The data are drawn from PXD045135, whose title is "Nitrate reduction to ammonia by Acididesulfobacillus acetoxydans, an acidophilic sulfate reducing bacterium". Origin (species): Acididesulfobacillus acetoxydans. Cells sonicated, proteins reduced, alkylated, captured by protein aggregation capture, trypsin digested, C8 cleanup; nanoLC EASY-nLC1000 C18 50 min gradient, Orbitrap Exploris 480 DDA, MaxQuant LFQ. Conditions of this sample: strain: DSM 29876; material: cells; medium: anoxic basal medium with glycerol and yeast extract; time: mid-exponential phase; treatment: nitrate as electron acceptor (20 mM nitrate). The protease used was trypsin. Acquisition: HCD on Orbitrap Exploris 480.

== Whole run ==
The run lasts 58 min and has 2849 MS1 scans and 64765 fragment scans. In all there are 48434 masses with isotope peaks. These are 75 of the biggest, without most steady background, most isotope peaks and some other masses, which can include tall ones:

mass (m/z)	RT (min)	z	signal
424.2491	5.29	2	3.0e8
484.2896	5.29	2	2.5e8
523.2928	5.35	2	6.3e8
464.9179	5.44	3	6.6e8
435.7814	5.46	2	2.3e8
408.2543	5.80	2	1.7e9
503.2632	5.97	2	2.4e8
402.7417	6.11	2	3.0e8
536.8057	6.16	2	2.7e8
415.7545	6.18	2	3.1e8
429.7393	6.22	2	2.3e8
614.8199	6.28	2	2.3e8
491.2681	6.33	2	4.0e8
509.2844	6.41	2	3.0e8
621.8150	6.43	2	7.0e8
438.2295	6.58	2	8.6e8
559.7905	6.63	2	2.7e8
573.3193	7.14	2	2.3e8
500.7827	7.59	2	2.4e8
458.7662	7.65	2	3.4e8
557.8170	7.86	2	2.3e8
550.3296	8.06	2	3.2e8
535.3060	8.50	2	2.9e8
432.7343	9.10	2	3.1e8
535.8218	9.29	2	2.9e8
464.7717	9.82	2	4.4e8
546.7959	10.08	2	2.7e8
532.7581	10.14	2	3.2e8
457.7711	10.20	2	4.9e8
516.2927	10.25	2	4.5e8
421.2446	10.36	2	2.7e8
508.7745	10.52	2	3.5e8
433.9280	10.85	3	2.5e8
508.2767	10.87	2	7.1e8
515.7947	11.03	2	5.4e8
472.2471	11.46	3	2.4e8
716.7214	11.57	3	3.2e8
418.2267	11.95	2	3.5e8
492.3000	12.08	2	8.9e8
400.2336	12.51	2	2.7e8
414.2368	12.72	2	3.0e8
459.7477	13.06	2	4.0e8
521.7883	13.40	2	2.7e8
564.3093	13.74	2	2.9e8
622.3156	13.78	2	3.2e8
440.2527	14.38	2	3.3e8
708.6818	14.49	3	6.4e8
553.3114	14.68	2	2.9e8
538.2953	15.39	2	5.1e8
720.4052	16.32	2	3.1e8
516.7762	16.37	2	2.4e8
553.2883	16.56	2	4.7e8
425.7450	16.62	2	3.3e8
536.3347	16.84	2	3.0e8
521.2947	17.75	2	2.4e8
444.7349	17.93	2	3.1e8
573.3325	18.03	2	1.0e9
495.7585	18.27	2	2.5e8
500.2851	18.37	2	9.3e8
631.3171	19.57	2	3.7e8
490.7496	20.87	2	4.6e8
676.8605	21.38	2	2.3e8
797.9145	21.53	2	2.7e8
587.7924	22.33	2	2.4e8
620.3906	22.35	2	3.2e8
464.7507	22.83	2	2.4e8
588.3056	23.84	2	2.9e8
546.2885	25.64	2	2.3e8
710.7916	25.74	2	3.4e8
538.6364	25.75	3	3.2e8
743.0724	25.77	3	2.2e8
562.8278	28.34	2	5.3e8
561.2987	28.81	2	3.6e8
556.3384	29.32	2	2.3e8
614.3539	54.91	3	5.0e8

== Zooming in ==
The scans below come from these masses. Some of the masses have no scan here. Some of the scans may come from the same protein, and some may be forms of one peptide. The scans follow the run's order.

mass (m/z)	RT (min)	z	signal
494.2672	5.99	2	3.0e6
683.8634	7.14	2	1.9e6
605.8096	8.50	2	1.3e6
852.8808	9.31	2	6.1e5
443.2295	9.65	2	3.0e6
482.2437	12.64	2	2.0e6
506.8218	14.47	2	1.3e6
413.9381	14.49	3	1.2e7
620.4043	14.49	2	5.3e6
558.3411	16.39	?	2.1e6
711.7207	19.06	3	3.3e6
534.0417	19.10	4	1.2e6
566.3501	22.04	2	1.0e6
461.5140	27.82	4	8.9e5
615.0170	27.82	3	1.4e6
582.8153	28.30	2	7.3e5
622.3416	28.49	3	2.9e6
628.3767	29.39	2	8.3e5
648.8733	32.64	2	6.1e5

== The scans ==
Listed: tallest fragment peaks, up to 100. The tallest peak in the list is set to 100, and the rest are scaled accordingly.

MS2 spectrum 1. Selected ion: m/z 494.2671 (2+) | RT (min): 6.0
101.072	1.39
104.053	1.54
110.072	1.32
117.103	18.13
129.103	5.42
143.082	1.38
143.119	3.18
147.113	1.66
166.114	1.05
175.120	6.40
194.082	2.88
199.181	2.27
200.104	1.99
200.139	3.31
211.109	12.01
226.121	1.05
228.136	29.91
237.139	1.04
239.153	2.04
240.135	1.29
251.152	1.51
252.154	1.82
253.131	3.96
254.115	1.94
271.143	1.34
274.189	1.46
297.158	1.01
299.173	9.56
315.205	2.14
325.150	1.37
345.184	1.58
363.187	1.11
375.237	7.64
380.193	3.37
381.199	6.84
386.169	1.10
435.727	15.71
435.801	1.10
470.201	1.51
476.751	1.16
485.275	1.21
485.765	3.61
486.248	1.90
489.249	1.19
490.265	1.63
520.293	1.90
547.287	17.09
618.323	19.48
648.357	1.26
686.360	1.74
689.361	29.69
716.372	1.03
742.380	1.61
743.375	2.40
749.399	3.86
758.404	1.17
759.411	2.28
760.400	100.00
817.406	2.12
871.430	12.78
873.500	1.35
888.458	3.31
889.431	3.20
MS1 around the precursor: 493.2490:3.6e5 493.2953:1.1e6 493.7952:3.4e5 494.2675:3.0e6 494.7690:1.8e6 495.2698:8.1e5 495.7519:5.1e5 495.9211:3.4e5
Interpreted peaks: 175.120 (y1), 274.189 (y2), 375.237 (y3), 490.265 (y4), 547.287 (y5), 618.323 (y6), 689.361 (y7), 345.184 (y7(2+)), 760.400 (y8), 888.458 (y9), 228.136 (b2), 299.173 (b3), 743.375 (y8-17), 871.430 (y9-17), 435.727 (y9-18(2+)), 211.109 (b2-17), 200.139 (a2), 143.082 (internal-AA), 200.104 (internal-QA), 271.143 (internal-QAA), 101.072 (immonium Q)
Likeliest peptide: VQAAAGDTVR
Conf.: firm, 99%
From: Nucleotide-binding protein DEACI_0378 (DEACI_0378, A0A8S0VY17)

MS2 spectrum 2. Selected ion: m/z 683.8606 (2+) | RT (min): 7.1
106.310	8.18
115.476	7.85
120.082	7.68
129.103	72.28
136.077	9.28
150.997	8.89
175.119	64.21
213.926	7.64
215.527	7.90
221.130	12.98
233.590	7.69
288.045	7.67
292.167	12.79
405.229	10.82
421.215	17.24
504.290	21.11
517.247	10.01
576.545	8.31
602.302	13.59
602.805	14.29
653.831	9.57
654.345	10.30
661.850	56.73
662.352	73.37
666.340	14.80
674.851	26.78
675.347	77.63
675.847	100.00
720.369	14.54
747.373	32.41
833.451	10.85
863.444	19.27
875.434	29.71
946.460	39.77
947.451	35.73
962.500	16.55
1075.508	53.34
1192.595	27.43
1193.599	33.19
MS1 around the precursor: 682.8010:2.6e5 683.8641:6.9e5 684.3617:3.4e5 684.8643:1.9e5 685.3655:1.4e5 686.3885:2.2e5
Interpreted peaks: 175.119 (y1), 504.290 (y4), 720.369 (y6), 833.451 (y7), 962.500 (y8), 405.229 (b3), 1192.595 (b10), 517.247 (b4-17), 221.130 (a2), 674.851 (prec-18(2+)), 675.347 (prec-17(2+)), 120.082 (immonium F), 675.847 (prec-17(2+) isotope), 1193.599 (b10 isotope)
Likeliest peptide: TFREISENSKR
Conf.: firm, 99%
From: AMP-dependent synthetase/ligase (DEACI_2845, A0A8S0WGT2)

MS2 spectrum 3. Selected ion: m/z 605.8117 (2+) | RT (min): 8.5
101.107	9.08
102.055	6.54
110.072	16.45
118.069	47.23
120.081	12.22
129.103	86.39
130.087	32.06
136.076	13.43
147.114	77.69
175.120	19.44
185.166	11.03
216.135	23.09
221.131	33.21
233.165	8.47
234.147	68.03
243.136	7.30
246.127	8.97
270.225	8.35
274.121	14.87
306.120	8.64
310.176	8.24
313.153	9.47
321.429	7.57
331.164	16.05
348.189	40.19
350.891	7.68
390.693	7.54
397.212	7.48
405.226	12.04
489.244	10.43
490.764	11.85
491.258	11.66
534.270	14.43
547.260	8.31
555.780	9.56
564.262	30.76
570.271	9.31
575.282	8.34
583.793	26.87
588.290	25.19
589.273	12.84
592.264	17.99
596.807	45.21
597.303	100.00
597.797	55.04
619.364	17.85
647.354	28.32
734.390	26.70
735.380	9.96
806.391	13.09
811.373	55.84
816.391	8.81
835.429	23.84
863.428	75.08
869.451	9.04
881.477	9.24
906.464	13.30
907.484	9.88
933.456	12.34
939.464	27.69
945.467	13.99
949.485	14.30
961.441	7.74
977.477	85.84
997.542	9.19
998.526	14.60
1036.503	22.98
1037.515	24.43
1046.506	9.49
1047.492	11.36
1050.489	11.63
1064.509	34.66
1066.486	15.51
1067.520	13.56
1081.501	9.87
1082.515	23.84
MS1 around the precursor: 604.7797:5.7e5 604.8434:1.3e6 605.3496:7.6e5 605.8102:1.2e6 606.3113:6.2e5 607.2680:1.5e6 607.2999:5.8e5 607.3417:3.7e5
Against scan 2, this peptide measures about 156.10 Da lighter. Shared peaks include scan 2's b3. Moved by the same mass: that scan's y4 to 348.189 (y3 here), y6 to 564.262 (y5 here), y8 to 806.391 (y7 here).
Interpreted peaks: 147.114 (y1), 234.147 (y2), 348.189 (y3), 564.262 (y5), 806.391 (y7), 405.226 (b3), 534.270 (b4), 647.354 (b5), 734.390 (b6), 863.428 (b7), 977.477 (b8), 489.244 (b8(2+)), 1064.509 (b9), 129.103 (y1-18), 130.087 (y1-17), 216.135 (y2-18), 331.164 (y3-17), 274.121 (y5-17(2+)), 945.467 (y8-17), 1046.506 (b9-18), 1047.492 (b9-17), 221.131 (a2), 835.429 (a7), 596.807 (prec-18(2+)), 597.303 (prec-17(2+)), 243.136 (internal-EI), 101.107 (immonium K), 102.055 (immonium E), 120.081 (immonium F)
Likeliest peptide: TFREISENSK
Conf.: firm, 99%
From: AMP-dependent synthetase/ligase (DEACI_2845, A0A8S0WGT2)

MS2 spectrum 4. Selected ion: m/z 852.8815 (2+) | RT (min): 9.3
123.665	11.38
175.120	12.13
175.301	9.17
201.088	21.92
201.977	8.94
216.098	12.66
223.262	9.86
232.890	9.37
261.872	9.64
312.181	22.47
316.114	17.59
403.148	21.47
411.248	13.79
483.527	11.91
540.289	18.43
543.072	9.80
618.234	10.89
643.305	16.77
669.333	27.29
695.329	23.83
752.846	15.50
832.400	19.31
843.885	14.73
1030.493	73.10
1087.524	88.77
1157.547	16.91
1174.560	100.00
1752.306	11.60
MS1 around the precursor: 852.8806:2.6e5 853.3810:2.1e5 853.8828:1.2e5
Interpreted peaks: 175.120 (y1), 312.181 (y2), 411.248 (y3), 540.289 (y4), 669.333 (y5), 832.400 (y6), 1030.493 (y8), 1087.524 (y9), 1174.560 (y10), 695.329 (y12(2+)), 752.846 (y13(2+)), 201.088 (b2), 316.114 (b3), 403.148 (b4), 618.234 (b6), 1157.547 (y10-17), 643.305 (y11-17(2+)), 843.885 (prec-18(2+)), 216.098 (internal-SQ)
Likeliest peptide: AEDSQSGPTYEEVHR
Conf.: firm, 99%
From: AMP-dependent synthetase/ligase (DEACI_2845, A0A8S0WGT2)

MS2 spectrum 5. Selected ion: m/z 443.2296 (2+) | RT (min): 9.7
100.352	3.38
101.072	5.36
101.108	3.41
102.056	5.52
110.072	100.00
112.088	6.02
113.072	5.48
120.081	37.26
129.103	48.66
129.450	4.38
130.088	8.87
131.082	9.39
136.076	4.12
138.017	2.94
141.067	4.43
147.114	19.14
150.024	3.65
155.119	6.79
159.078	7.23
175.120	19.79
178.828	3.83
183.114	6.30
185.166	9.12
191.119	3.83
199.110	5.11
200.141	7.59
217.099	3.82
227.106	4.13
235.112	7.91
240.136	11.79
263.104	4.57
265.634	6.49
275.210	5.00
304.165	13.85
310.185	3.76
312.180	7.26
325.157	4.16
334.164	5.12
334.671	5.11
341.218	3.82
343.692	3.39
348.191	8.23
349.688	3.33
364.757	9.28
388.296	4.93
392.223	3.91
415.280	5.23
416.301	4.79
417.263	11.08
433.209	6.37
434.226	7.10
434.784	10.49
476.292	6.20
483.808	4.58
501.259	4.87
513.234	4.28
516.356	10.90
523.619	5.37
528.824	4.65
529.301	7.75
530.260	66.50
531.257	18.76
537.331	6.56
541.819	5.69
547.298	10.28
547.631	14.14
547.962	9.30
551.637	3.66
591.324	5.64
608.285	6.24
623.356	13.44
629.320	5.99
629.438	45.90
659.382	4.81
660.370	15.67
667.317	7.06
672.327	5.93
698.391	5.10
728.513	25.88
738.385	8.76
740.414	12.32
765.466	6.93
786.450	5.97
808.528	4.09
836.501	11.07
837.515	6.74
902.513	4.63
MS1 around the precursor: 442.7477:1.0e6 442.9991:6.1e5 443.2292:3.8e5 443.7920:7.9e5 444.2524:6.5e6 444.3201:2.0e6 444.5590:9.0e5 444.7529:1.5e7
Interpreted peaks: 147.114 (y1), 348.191 (y3), 476.292 (y4), 623.356 (y5), 312.180 (y5(2+)), 738.385 (y6), 263.104 (b2), 129.103 (y1-18), 130.088 (y1-17), 235.112 (a2), 434.226 (prec-18(2+)), 101.108 (immonium K), 120.081 (immonium F)
Likeliest peptide: FDFKNSK
Conf.: good, 90%
From: Nucleotide-binding protein DEACI_0378 (DEACI_0378, A0A8S0VY17)

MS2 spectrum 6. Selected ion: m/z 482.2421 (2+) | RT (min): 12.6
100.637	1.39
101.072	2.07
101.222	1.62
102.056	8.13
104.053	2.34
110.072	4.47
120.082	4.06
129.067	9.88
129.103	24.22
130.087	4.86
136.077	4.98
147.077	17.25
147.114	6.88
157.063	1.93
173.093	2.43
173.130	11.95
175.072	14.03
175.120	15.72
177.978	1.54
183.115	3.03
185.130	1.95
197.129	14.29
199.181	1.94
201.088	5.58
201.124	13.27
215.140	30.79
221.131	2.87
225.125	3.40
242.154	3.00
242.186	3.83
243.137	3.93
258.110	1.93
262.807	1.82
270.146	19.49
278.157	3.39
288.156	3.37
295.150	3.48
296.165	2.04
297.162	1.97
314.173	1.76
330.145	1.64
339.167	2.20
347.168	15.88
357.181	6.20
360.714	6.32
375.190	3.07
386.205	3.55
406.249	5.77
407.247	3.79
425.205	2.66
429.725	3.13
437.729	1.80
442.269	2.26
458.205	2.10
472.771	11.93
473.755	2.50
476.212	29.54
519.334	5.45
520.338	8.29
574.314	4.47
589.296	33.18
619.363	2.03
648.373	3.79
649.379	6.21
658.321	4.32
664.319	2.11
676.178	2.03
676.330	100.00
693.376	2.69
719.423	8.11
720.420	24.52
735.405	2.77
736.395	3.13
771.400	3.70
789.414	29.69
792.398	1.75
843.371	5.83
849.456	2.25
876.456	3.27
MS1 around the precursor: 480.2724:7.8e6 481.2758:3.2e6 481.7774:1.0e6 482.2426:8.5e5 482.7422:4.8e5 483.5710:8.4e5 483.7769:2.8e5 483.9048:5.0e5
Interpreted peaks: 175.120 (y1), 347.168 (y3), 476.212 (y4), 589.296 (y5), 295.150 (y5(2+)), 676.330 (y6), 789.414 (y7), 876.456 (y8), 175.072 (b2), 288.156 (b3), 375.190 (b4), 330.145 (y3-17), 458.205 (y4-18), 658.321 (y6-18), 771.400 (y7-18), 386.205 (y7-18(2+)), 429.725 (y8-18(2+)), 157.063 (b2-18), 270.146 (b3-18), 357.181 (b4-18), 147.077 (a2), 173.130 (internal-SL-28), 183.115 (internal-SL-18), 201.124 (internal-SL), 215.140 (internal-LE-28), 225.125 (internal-LE-18), 243.137 (internal-LE), 102.056 (immonium E)
Likeliest peptide: SSLSLEGDR
Conf.: firm, 99%
From: Nucleotide-binding protein DEACI_0378 (DEACI_0378, A0A8S0VY17)

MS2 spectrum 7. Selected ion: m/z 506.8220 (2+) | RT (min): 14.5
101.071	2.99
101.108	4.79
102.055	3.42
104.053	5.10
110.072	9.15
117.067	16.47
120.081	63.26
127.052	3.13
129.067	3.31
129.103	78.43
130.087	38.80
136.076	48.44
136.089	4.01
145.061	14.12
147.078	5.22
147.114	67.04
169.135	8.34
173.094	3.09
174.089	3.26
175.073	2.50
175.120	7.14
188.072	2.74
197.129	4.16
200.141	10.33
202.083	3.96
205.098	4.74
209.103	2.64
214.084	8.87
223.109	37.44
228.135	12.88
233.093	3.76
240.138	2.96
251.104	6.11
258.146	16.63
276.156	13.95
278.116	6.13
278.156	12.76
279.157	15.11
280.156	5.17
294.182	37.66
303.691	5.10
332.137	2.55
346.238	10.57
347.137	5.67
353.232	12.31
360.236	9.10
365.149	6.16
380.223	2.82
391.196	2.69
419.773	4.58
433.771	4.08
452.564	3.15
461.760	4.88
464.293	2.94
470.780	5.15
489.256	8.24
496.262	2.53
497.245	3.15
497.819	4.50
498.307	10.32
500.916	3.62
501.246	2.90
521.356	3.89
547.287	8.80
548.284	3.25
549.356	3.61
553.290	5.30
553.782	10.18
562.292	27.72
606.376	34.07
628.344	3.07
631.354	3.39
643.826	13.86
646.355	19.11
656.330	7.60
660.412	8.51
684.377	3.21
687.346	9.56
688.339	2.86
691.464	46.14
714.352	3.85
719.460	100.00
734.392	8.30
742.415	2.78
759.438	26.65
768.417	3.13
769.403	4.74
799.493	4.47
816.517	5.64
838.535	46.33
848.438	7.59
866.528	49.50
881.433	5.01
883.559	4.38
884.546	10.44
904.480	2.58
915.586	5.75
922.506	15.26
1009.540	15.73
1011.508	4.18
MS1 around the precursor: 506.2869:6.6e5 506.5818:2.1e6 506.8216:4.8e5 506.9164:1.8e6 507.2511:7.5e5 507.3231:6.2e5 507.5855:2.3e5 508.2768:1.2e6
Interpreted peaks: 147.114 (y1), 294.182 (y2), 464.293 (y4), 660.412 (y6), 816.517 (y7), 915.586 (y8), 197.129 (b2), 353.232 (b3), 549.356 (b5), 606.376 (b6), 303.691 (b6(2+)), 719.460 (b7), 360.236 (b7(2+)), 866.528 (b8), 433.771 (b8(2+)), 129.103 (y1-18), 130.087 (y1-17), 799.493 (y7-17), 169.135 (a2), 521.356 (a5), 691.464 (a7), 838.535 (a8), 497.819 (prec-18(2+)), 498.307 (prec-17(2+)), 101.108 (immonium K), 120.081 (immonium F)
Likeliest peptide: PVRPVGLFK
Conf.: firm, 99%
From: AMP-dependent synthetase/ligase (DEACI_2845, A0A8S0WGT2)

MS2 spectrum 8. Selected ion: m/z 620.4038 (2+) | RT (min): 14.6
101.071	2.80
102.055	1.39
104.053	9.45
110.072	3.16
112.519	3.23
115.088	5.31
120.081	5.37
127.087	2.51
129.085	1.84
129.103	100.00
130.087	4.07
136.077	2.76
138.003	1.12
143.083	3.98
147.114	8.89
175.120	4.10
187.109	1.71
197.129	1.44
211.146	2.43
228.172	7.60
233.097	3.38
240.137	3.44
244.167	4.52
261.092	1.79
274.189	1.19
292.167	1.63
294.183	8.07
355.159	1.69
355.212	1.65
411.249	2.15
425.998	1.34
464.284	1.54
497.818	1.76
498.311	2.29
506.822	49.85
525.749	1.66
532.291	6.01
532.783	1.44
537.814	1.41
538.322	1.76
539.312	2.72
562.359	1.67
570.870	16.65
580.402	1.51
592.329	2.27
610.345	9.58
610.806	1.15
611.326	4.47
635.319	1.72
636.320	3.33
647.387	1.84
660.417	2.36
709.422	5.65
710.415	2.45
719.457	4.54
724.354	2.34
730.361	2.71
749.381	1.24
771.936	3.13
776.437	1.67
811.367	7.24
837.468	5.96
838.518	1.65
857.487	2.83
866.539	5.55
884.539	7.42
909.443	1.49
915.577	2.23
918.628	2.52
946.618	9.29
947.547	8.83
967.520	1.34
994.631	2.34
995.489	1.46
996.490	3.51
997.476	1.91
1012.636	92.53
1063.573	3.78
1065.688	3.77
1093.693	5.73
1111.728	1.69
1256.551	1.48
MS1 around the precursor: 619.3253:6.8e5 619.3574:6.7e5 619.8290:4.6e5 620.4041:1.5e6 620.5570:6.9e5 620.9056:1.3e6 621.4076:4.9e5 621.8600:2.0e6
Against scan 7, this peptide measures about 227.16 Da heavier. The peaks in common include that scan's y1, y2, y6 and y8. Moved by the same mass: scan 7's b3 to 580.402 (b5 here), b7 to 946.618 (b9 here), b8 to 1093.693 (b10 here).
Interpreted peaks: 147.114 (y1), 294.183 (y2), 660.417 (y6), 915.577 (y8), 1012.636 (y9), 506.822 (y9(2+)), 570.870 (y10(2+)), 228.172 (b2), 580.402 (b5), 946.618 (b9), 1093.693 (b10), 129.103 (y1-18), 130.087 (y1-17), 498.311 (y9-17(2+)), 562.359 (y10-17(2+)), 211.146 (b2-17), 918.628 (a9), 197.129 (internal-PV), 120.081 (immonium F)
Likeliest peptide: VKPVRPVGLFK
Conf.: firm, 99%
From: AMP-dependent synthetase/ligase (DEACI_2845, A0A8S0WGT2)

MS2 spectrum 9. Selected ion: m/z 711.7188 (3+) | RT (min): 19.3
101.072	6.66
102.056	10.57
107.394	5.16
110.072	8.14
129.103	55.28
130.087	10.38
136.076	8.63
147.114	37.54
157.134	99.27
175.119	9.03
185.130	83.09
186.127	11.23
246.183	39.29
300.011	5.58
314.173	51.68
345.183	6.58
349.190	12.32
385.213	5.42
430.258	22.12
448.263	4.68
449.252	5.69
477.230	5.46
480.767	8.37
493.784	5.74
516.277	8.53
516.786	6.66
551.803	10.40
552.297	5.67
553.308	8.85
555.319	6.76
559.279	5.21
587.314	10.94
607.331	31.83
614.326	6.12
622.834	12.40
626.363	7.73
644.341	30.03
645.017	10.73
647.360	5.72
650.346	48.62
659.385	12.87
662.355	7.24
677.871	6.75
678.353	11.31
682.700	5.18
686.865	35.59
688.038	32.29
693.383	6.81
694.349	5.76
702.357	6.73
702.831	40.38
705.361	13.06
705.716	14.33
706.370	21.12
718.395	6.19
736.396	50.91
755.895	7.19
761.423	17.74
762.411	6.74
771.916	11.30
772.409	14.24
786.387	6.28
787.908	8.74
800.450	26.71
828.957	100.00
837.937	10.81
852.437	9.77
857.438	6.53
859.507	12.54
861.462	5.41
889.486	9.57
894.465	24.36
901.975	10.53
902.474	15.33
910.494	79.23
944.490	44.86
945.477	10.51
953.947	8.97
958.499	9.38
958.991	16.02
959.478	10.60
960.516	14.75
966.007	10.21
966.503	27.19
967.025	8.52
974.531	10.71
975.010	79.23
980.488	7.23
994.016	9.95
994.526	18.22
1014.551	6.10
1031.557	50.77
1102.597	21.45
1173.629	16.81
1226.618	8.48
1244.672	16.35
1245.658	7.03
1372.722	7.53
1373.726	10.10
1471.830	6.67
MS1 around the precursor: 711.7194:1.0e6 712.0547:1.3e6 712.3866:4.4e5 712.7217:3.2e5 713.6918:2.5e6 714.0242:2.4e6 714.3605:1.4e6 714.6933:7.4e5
Interpreted peaks: 147.114 (y1), 246.183 (y2), 659.385 (y5), 859.507 (y7), 430.258 (y7(2+)), 974.531 (y8), 1173.629 (y11), 587.314 (y11(2+)), 1244.672 (y12), 622.834 (y12(2+)), 1372.722 (y13), 686.865 (y13(2+)), 736.396 (y14(2+)), 800.450 (y15(2+)), 828.957 (y16(2+)), 910.494 (y17(2+)), 607.331 (y17(3+)), 975.010 (y18(2+)), 650.346 (y18(3+)), 688.038 (y19(3+)), 185.130 (b2), 314.173 (b3), 477.230 (b4), 662.355 (b6), 761.423 (b7), 889.486 (b8), 960.516 (b9), 480.767 (b9(2+)), 1031.557 (b10), 516.277 (b10(2+)), 1102.597 (b11), 551.803 (b11(2+)), 944.490 (b18(2+)), 994.016 (b19(2+)), 129.103 (y1-18), 130.087 (y1-17), 614.326 (y12-17(2+)), 677.871 (y13-18(2+)), 678.353 (y13-17(2+)), 901.975 (y17-17(2+)), 966.007 (y18-18(2+)), 966.503 (y18-17(2+)), 644.341 (b6-18), 157.134 (a2), 705.716 (prec-18(3+)), 186.127 (internal-GK), 349.190 (internal-YGK), 101.072 (immonium Q), 102.056 (immonium E), 136.076 (immonium Y), 902.474 (y17-17(2+) isotope), 994.526 (b19(2+) isotope), 1373.726 (y13 isotope)
Likeliest peptide: ALEYGKVQAAAGDTVRQEVK
Conf.: firm, 99%
From: Nucleotide-binding protein DEACI_0378 (DEACI_0378, A0A8S0VY17)

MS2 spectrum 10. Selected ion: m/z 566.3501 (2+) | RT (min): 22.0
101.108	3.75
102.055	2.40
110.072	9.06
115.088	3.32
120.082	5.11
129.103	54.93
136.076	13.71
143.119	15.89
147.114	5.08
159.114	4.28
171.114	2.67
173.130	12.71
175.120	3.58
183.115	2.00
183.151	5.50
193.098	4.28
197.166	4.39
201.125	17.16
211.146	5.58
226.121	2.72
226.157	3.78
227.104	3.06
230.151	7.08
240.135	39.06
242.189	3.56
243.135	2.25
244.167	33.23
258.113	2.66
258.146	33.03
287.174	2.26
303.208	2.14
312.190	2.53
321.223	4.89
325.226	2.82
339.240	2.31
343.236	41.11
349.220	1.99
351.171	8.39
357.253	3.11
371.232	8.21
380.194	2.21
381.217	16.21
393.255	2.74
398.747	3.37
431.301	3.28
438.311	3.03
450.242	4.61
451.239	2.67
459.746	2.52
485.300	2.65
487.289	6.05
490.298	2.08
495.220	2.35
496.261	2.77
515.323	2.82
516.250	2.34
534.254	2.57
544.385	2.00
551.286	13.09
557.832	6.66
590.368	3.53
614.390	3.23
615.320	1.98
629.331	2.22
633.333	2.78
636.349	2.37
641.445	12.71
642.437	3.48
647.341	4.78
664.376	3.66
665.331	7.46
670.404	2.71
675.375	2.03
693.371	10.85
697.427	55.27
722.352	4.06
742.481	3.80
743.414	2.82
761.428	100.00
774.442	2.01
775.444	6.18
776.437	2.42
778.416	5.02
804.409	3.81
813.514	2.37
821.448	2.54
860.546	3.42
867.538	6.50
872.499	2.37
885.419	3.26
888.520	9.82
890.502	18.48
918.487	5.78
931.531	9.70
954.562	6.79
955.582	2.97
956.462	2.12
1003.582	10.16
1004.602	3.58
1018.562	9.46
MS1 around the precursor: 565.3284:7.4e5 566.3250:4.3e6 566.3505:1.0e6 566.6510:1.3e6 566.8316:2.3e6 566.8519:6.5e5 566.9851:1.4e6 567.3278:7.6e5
Interpreted peaks: 147.114 (y1), 244.167 (y2), 357.253 (y3), 515.323 (y5), 614.390 (y6), 890.502 (y8), 1003.582 (y9), 242.189 (b2), 371.232 (b3), 775.444 (b7), 888.520 (b8), 129.103 (y1-18), 226.157 (y2-18), 339.240 (y3-18), 872.499 (y8-18), 101.108 (a1), 343.236 (a3), 557.832 (prec-17(2+)), 102.055 (immonium E), 120.082 (immonium F)
Likeliest peptide: KIEFVSALPK
Conf.: good, 90%
From: AMP-dependent synthetase/ligase (DEACI_2845, A0A8S0WGT2)
Another precursor seems to contribute: ISGIPITVGM[+15.9949]K (2+), giving 201.125 (b2), 258.146 (b3), 351.171 (y3), 450.242 (y4), 551.286 (y5), 664.376 (y6), 761.428 (y7), 931.531 (y9), 1018.562 (y10)

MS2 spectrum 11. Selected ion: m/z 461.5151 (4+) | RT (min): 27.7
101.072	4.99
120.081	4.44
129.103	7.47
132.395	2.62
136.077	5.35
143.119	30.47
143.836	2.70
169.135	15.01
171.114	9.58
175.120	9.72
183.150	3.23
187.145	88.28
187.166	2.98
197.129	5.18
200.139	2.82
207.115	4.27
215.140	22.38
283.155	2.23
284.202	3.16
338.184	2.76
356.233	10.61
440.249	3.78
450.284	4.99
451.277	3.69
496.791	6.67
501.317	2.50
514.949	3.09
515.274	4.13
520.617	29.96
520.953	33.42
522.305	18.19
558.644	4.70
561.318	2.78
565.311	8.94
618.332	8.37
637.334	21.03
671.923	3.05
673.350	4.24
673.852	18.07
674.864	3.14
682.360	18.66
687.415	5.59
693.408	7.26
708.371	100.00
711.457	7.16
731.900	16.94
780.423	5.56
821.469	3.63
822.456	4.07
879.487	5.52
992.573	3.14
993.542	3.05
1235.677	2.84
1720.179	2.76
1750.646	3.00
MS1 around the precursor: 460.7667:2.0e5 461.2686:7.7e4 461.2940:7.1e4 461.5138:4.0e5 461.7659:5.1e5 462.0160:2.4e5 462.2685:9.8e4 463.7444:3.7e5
Interpreted peaks: 175.120 (y1), 450.284 (y3), 565.311 (y4), 283.155 (y4(2+)), 693.408 (y5), 879.487 (y6), 440.249 (y6(2+)), 992.573 (y7), 496.791 (y7(2+)), 561.318 (y8(2+)), 618.332 (y9(2+)), 682.360 (y10(2+)), 731.900 (y11(2+)), 780.423 (y12(2+)), 520.617 (y12(3+)), 171.114 (b2), 284.202 (b3), 673.350 (y10-18(2+)), 673.852 (y10-17(2+)), 143.119 (a2), 101.072 (immonium Q), 120.081 (immonium F), 520.953 (y12(3+) isotope)
Likeliest peptide: GLLPVQNELWKDKFR
Conf.: firm, 99%
From: CobQ/CobB/MinD/ParA nucleotide binding domain protein (DEACI_4121, A0A8S0W5M2)

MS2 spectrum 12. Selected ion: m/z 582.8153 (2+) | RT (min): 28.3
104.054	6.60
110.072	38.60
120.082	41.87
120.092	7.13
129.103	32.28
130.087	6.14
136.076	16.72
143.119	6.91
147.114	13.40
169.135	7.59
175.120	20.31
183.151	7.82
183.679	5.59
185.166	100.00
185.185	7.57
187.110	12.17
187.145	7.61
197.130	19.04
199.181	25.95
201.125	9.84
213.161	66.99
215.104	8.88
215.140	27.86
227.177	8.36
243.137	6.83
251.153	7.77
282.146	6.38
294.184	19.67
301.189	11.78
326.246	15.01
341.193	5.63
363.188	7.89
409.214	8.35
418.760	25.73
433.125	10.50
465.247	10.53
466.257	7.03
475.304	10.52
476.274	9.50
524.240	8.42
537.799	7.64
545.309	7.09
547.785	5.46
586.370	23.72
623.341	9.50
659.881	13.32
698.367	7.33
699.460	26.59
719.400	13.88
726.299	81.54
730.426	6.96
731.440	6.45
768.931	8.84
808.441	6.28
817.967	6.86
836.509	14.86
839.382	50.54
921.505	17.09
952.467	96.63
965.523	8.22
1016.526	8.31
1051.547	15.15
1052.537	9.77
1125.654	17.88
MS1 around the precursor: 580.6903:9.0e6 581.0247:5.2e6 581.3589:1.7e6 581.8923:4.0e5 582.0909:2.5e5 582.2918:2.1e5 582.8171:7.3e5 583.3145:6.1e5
Interpreted peaks: 147.114 (y1), 294.184 (y2), 409.214 (y3), 524.240 (y4), 726.299 (y6), 839.382 (y7), 952.467 (y8), 1051.547 (y9), 213.161 (b2), 326.246 (b3), 129.103 (y1-18), 130.087 (y1-17), 185.166 (a2), 199.181 (internal-LI-28), 201.125 (internal-IS), 227.177 (internal-LI), 433.125 (internal-SDDD), 120.082 (immonium F)
Likeliest peptide: LVLISDDDFK
Conf.: firm, 99%
From: Nucleotide-binding protein DEACI_0378 (DEACI_0378, A0A8S0VY17)

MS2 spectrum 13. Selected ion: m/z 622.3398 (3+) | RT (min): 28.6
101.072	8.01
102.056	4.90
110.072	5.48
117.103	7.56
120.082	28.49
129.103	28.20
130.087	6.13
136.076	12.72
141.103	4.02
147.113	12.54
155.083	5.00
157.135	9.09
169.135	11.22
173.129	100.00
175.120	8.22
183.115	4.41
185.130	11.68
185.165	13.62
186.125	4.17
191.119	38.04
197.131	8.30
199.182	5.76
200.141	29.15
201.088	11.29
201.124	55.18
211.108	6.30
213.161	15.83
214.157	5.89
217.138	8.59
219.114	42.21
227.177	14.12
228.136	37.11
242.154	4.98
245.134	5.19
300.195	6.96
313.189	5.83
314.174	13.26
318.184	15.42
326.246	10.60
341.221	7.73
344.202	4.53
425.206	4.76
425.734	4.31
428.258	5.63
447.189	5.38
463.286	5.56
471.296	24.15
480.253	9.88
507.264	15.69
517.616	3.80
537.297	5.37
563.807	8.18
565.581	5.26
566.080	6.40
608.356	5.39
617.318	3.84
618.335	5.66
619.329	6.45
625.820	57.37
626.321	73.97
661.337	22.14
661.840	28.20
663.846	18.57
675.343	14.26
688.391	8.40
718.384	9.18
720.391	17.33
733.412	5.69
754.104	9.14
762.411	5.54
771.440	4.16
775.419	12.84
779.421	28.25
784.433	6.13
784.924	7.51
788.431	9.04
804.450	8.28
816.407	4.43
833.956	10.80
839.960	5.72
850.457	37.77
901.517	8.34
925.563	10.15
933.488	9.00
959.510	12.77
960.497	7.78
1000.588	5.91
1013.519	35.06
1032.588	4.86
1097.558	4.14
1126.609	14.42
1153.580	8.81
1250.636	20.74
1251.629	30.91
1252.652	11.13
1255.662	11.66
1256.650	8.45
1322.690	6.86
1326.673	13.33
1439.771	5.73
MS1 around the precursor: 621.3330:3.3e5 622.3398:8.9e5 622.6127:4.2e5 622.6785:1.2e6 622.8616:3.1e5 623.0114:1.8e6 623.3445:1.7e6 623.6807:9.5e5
Interpreted peaks: 147.113 (y1), 733.412 (y6), 804.450 (y7), 933.488 (y8), 1153.580 (y10), 1250.636 (y11), 625.820 (y11(2+)), 661.337 (y12(2+)), 219.114 (b2), 318.184 (b3), 129.103 (y1-18), 130.087 (y1-17), 191.119 (a2), 326.246 (internal-VIL), 447.189 (internal-PGYE), 102.056 (immonium E), 120.082 (immonium F), 136.076 (immonium Y), 626.321 (y11(2+) isotope), 661.840 (y12(2+) isotope), 1251.629 (y11 isotope)
Likeliest peptide: AFVILAPGYEASEELKK
Conf.: good, 90%
From: AMP-dependent synthetase/ligase (DEACI_2845, A0A8S0WGT2)
Another precursor seems to contribute: TVVQLAELYAGNHPAGVK (3+), giving 201.124 (b2), 300.195 (b3), 471.296 (y5), 608.356 (y6), 779.421 (y8), 850.457 (y9), 1013.519 (y10), 1126.609 (y11), 1439.771 (y14)

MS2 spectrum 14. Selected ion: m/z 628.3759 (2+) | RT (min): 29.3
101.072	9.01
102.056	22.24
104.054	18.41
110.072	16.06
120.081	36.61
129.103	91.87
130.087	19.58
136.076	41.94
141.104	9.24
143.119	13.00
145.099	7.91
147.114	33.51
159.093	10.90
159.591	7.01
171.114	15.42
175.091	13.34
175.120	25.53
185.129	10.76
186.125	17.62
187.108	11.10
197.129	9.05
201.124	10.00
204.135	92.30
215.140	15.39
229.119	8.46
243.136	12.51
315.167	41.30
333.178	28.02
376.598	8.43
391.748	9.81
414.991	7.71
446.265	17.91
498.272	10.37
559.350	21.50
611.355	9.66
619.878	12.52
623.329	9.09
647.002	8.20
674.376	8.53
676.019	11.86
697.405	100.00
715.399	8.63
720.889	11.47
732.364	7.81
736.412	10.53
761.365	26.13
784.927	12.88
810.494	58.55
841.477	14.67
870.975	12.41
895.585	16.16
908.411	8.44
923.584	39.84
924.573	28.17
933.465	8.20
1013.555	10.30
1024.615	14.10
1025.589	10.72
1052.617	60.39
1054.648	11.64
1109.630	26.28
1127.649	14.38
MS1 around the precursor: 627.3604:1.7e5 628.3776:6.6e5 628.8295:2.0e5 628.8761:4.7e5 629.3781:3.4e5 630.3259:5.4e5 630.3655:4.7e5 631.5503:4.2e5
Interpreted peaks: 147.114 (y1), 204.135 (y2), 333.178 (y3), 446.265 (y4), 559.350 (y5), 674.376 (y6), 697.405 (b6), 810.494 (b7), 923.584 (b8), 1052.617 (b9), 1109.630 (b10), 129.103 (y1-18), 130.087 (y1-17), 186.125 (y2-18), 187.108 (y2-17), 315.167 (y3-18), 895.585 (a8), 201.124 (internal-DI-28), 215.140 (internal-LE-28), 229.119 (internal-DI), 243.136 (internal-LE), 102.056 (immonium E)
Likeliest peptide: LRNVVDILEGK
Conf.: firm, 99%
From: Nucleotide-binding protein DEACI_0378 (DEACI_0378, A0A8S0VY17)

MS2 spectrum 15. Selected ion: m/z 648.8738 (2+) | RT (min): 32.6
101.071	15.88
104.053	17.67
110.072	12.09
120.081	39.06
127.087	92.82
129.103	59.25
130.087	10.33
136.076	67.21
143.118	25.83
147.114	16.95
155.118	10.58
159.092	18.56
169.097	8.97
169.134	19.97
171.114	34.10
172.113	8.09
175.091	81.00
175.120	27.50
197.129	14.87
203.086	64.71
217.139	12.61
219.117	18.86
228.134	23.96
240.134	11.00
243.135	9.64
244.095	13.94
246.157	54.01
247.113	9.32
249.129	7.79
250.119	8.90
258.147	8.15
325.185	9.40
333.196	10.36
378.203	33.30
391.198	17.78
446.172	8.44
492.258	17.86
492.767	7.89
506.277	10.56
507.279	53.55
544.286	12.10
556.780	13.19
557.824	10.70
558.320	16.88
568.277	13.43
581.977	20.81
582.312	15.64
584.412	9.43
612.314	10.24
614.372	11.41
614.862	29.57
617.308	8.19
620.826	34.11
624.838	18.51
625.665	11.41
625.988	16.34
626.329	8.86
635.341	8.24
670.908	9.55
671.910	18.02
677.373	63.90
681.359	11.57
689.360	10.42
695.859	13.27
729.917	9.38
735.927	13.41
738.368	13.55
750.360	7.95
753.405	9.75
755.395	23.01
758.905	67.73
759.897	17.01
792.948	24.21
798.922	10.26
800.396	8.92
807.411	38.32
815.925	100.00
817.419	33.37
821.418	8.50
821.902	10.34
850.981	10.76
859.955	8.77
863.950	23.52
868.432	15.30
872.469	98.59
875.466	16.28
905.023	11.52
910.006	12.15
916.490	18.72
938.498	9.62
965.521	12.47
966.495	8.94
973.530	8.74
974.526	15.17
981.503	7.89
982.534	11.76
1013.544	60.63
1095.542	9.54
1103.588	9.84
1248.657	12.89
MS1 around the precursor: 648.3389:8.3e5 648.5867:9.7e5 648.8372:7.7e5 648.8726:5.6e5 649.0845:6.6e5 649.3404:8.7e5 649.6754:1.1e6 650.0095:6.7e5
Compared with scan 11, this peptide measures about 546.30 Da lighter. The peaks in common include scan 11's b2. Shifted by that mass, divided by the ion's charge: that scan's y5 to 147.114 (y1 here), y6 to 333.196 (y2 here), y12(2+) to 507.279 (y8(2+) here).
Interpreted peaks: 147.114 (y1), 333.196 (y2), 689.360 (y5), 817.419 (y6), 916.490 (y7), 1013.544 (y8), 507.279 (y8(2+)), 171.114 (b2), 129.103 (y1-18), 130.087 (y1-17), 800.396 (y6-17), 143.118 (a2), 101.071 (immonium Q), 159.092 (immonium W)
Likeliest peptide: GLLPVQNELWK
Conf.: good, 90%
From: CobQ/CobB/MinD/ParA nucleotide binding domain protein (DEACI_4121, A0A8S0W5M2)

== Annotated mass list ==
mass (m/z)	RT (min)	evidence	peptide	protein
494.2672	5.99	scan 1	VQAAAGDTVR	Nucleotide-binding protein DEACI_0378 (A0A8S0VY17)
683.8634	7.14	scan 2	TFREISENSKR	AMP-dependent synthetase/ligase (A0A8S0WGT2)
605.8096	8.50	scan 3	TFREISENSK	AMP-dependent synthetase/ligase (A0A8S0WGT2)
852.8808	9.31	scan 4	AEDSQSGPTYEEVHR	AMP-dependent synthetase/ligase (A0A8S0WGT2)
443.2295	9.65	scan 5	FDFKNSK	Nucleotide-binding protein DEACI_0378 (A0A8S0VY17)
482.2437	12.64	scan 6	SSLSLEGDR	Nucleotide-binding protein DEACI_0378 (A0A8S0VY17)
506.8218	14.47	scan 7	PVRPVGLFK	AMP-dependent synthetase/ligase (A0A8S0WGT2)
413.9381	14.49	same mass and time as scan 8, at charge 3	VKPVRPVGLFK	AMP-dependent synthetase/ligase (A0A8S0WGT2)
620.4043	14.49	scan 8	VKPVRPVGLFK	AMP-dependent synthetase/ligase (A0A8S0WGT2)
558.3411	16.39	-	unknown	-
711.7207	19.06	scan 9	ALEYGKVQAAAGDTVRQEVK	Nucleotide-binding protein DEACI_0378 (A0A8S0VY17)
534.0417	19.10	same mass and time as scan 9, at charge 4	ALEYGKVQAAAGDTVRQEVK	Nucleotide-binding protein DEACI_0378 (A0A8S0VY17)
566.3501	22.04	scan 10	KIEFVSALPK	AMP-dependent synthetase/ligase (A0A8S0WGT2)
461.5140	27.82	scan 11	GLLPVQNELWKDKFR	CobQ/CobB/MinD/ParA nucleotide binding domain protein (A0A8S0W5M2)
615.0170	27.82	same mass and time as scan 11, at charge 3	GLLPVQNELWKDKFR	CobQ/CobB/MinD/ParA nucleotide binding domain protein (A0A8S0W5M2)
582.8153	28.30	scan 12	LVLISDDDFK	Nucleotide-binding protein DEACI_0378 (A0A8S0VY17)
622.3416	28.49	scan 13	AFVILAPGYEASEELKK	AMP-dependent synthetase/ligase (A0A8S0WGT2)
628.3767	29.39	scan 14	LRNVVDILEGK	Nucleotide-binding protein DEACI_0378 (A0A8S0VY17)
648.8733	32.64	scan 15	GLLPVQNELWK	CobQ/CobB/MinD/ParA nucleotide binding domain protein (A0A8S0W5M2)

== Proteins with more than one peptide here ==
- Scans 1, 5, 6, 9, 12 and 14: 6 peptides of Nucleotide-binding protein DEACI_0378 (DEACI_0378, A0A8S0VY17). These scans cover residues 33-69 and 79-98 of its 163 residues.
- Scans 2, 3, 4, 7, 8, 10 and 13: 7 peptides of AMP-dependent synthetase/ligase (DEACI_2845, A0A8S0WGT2). These scans cover residues 2-16, 58-68, 389-399, 482-498 and 516-525 of its 552 residues.
- Scans 11 and 15: 2 peptides of CobQ/CobB/MinD/ParA nucleotide binding domain protein (DEACI_4121, A0A8S0W5M2). These scans cover residues 249-263 of its 274 residues.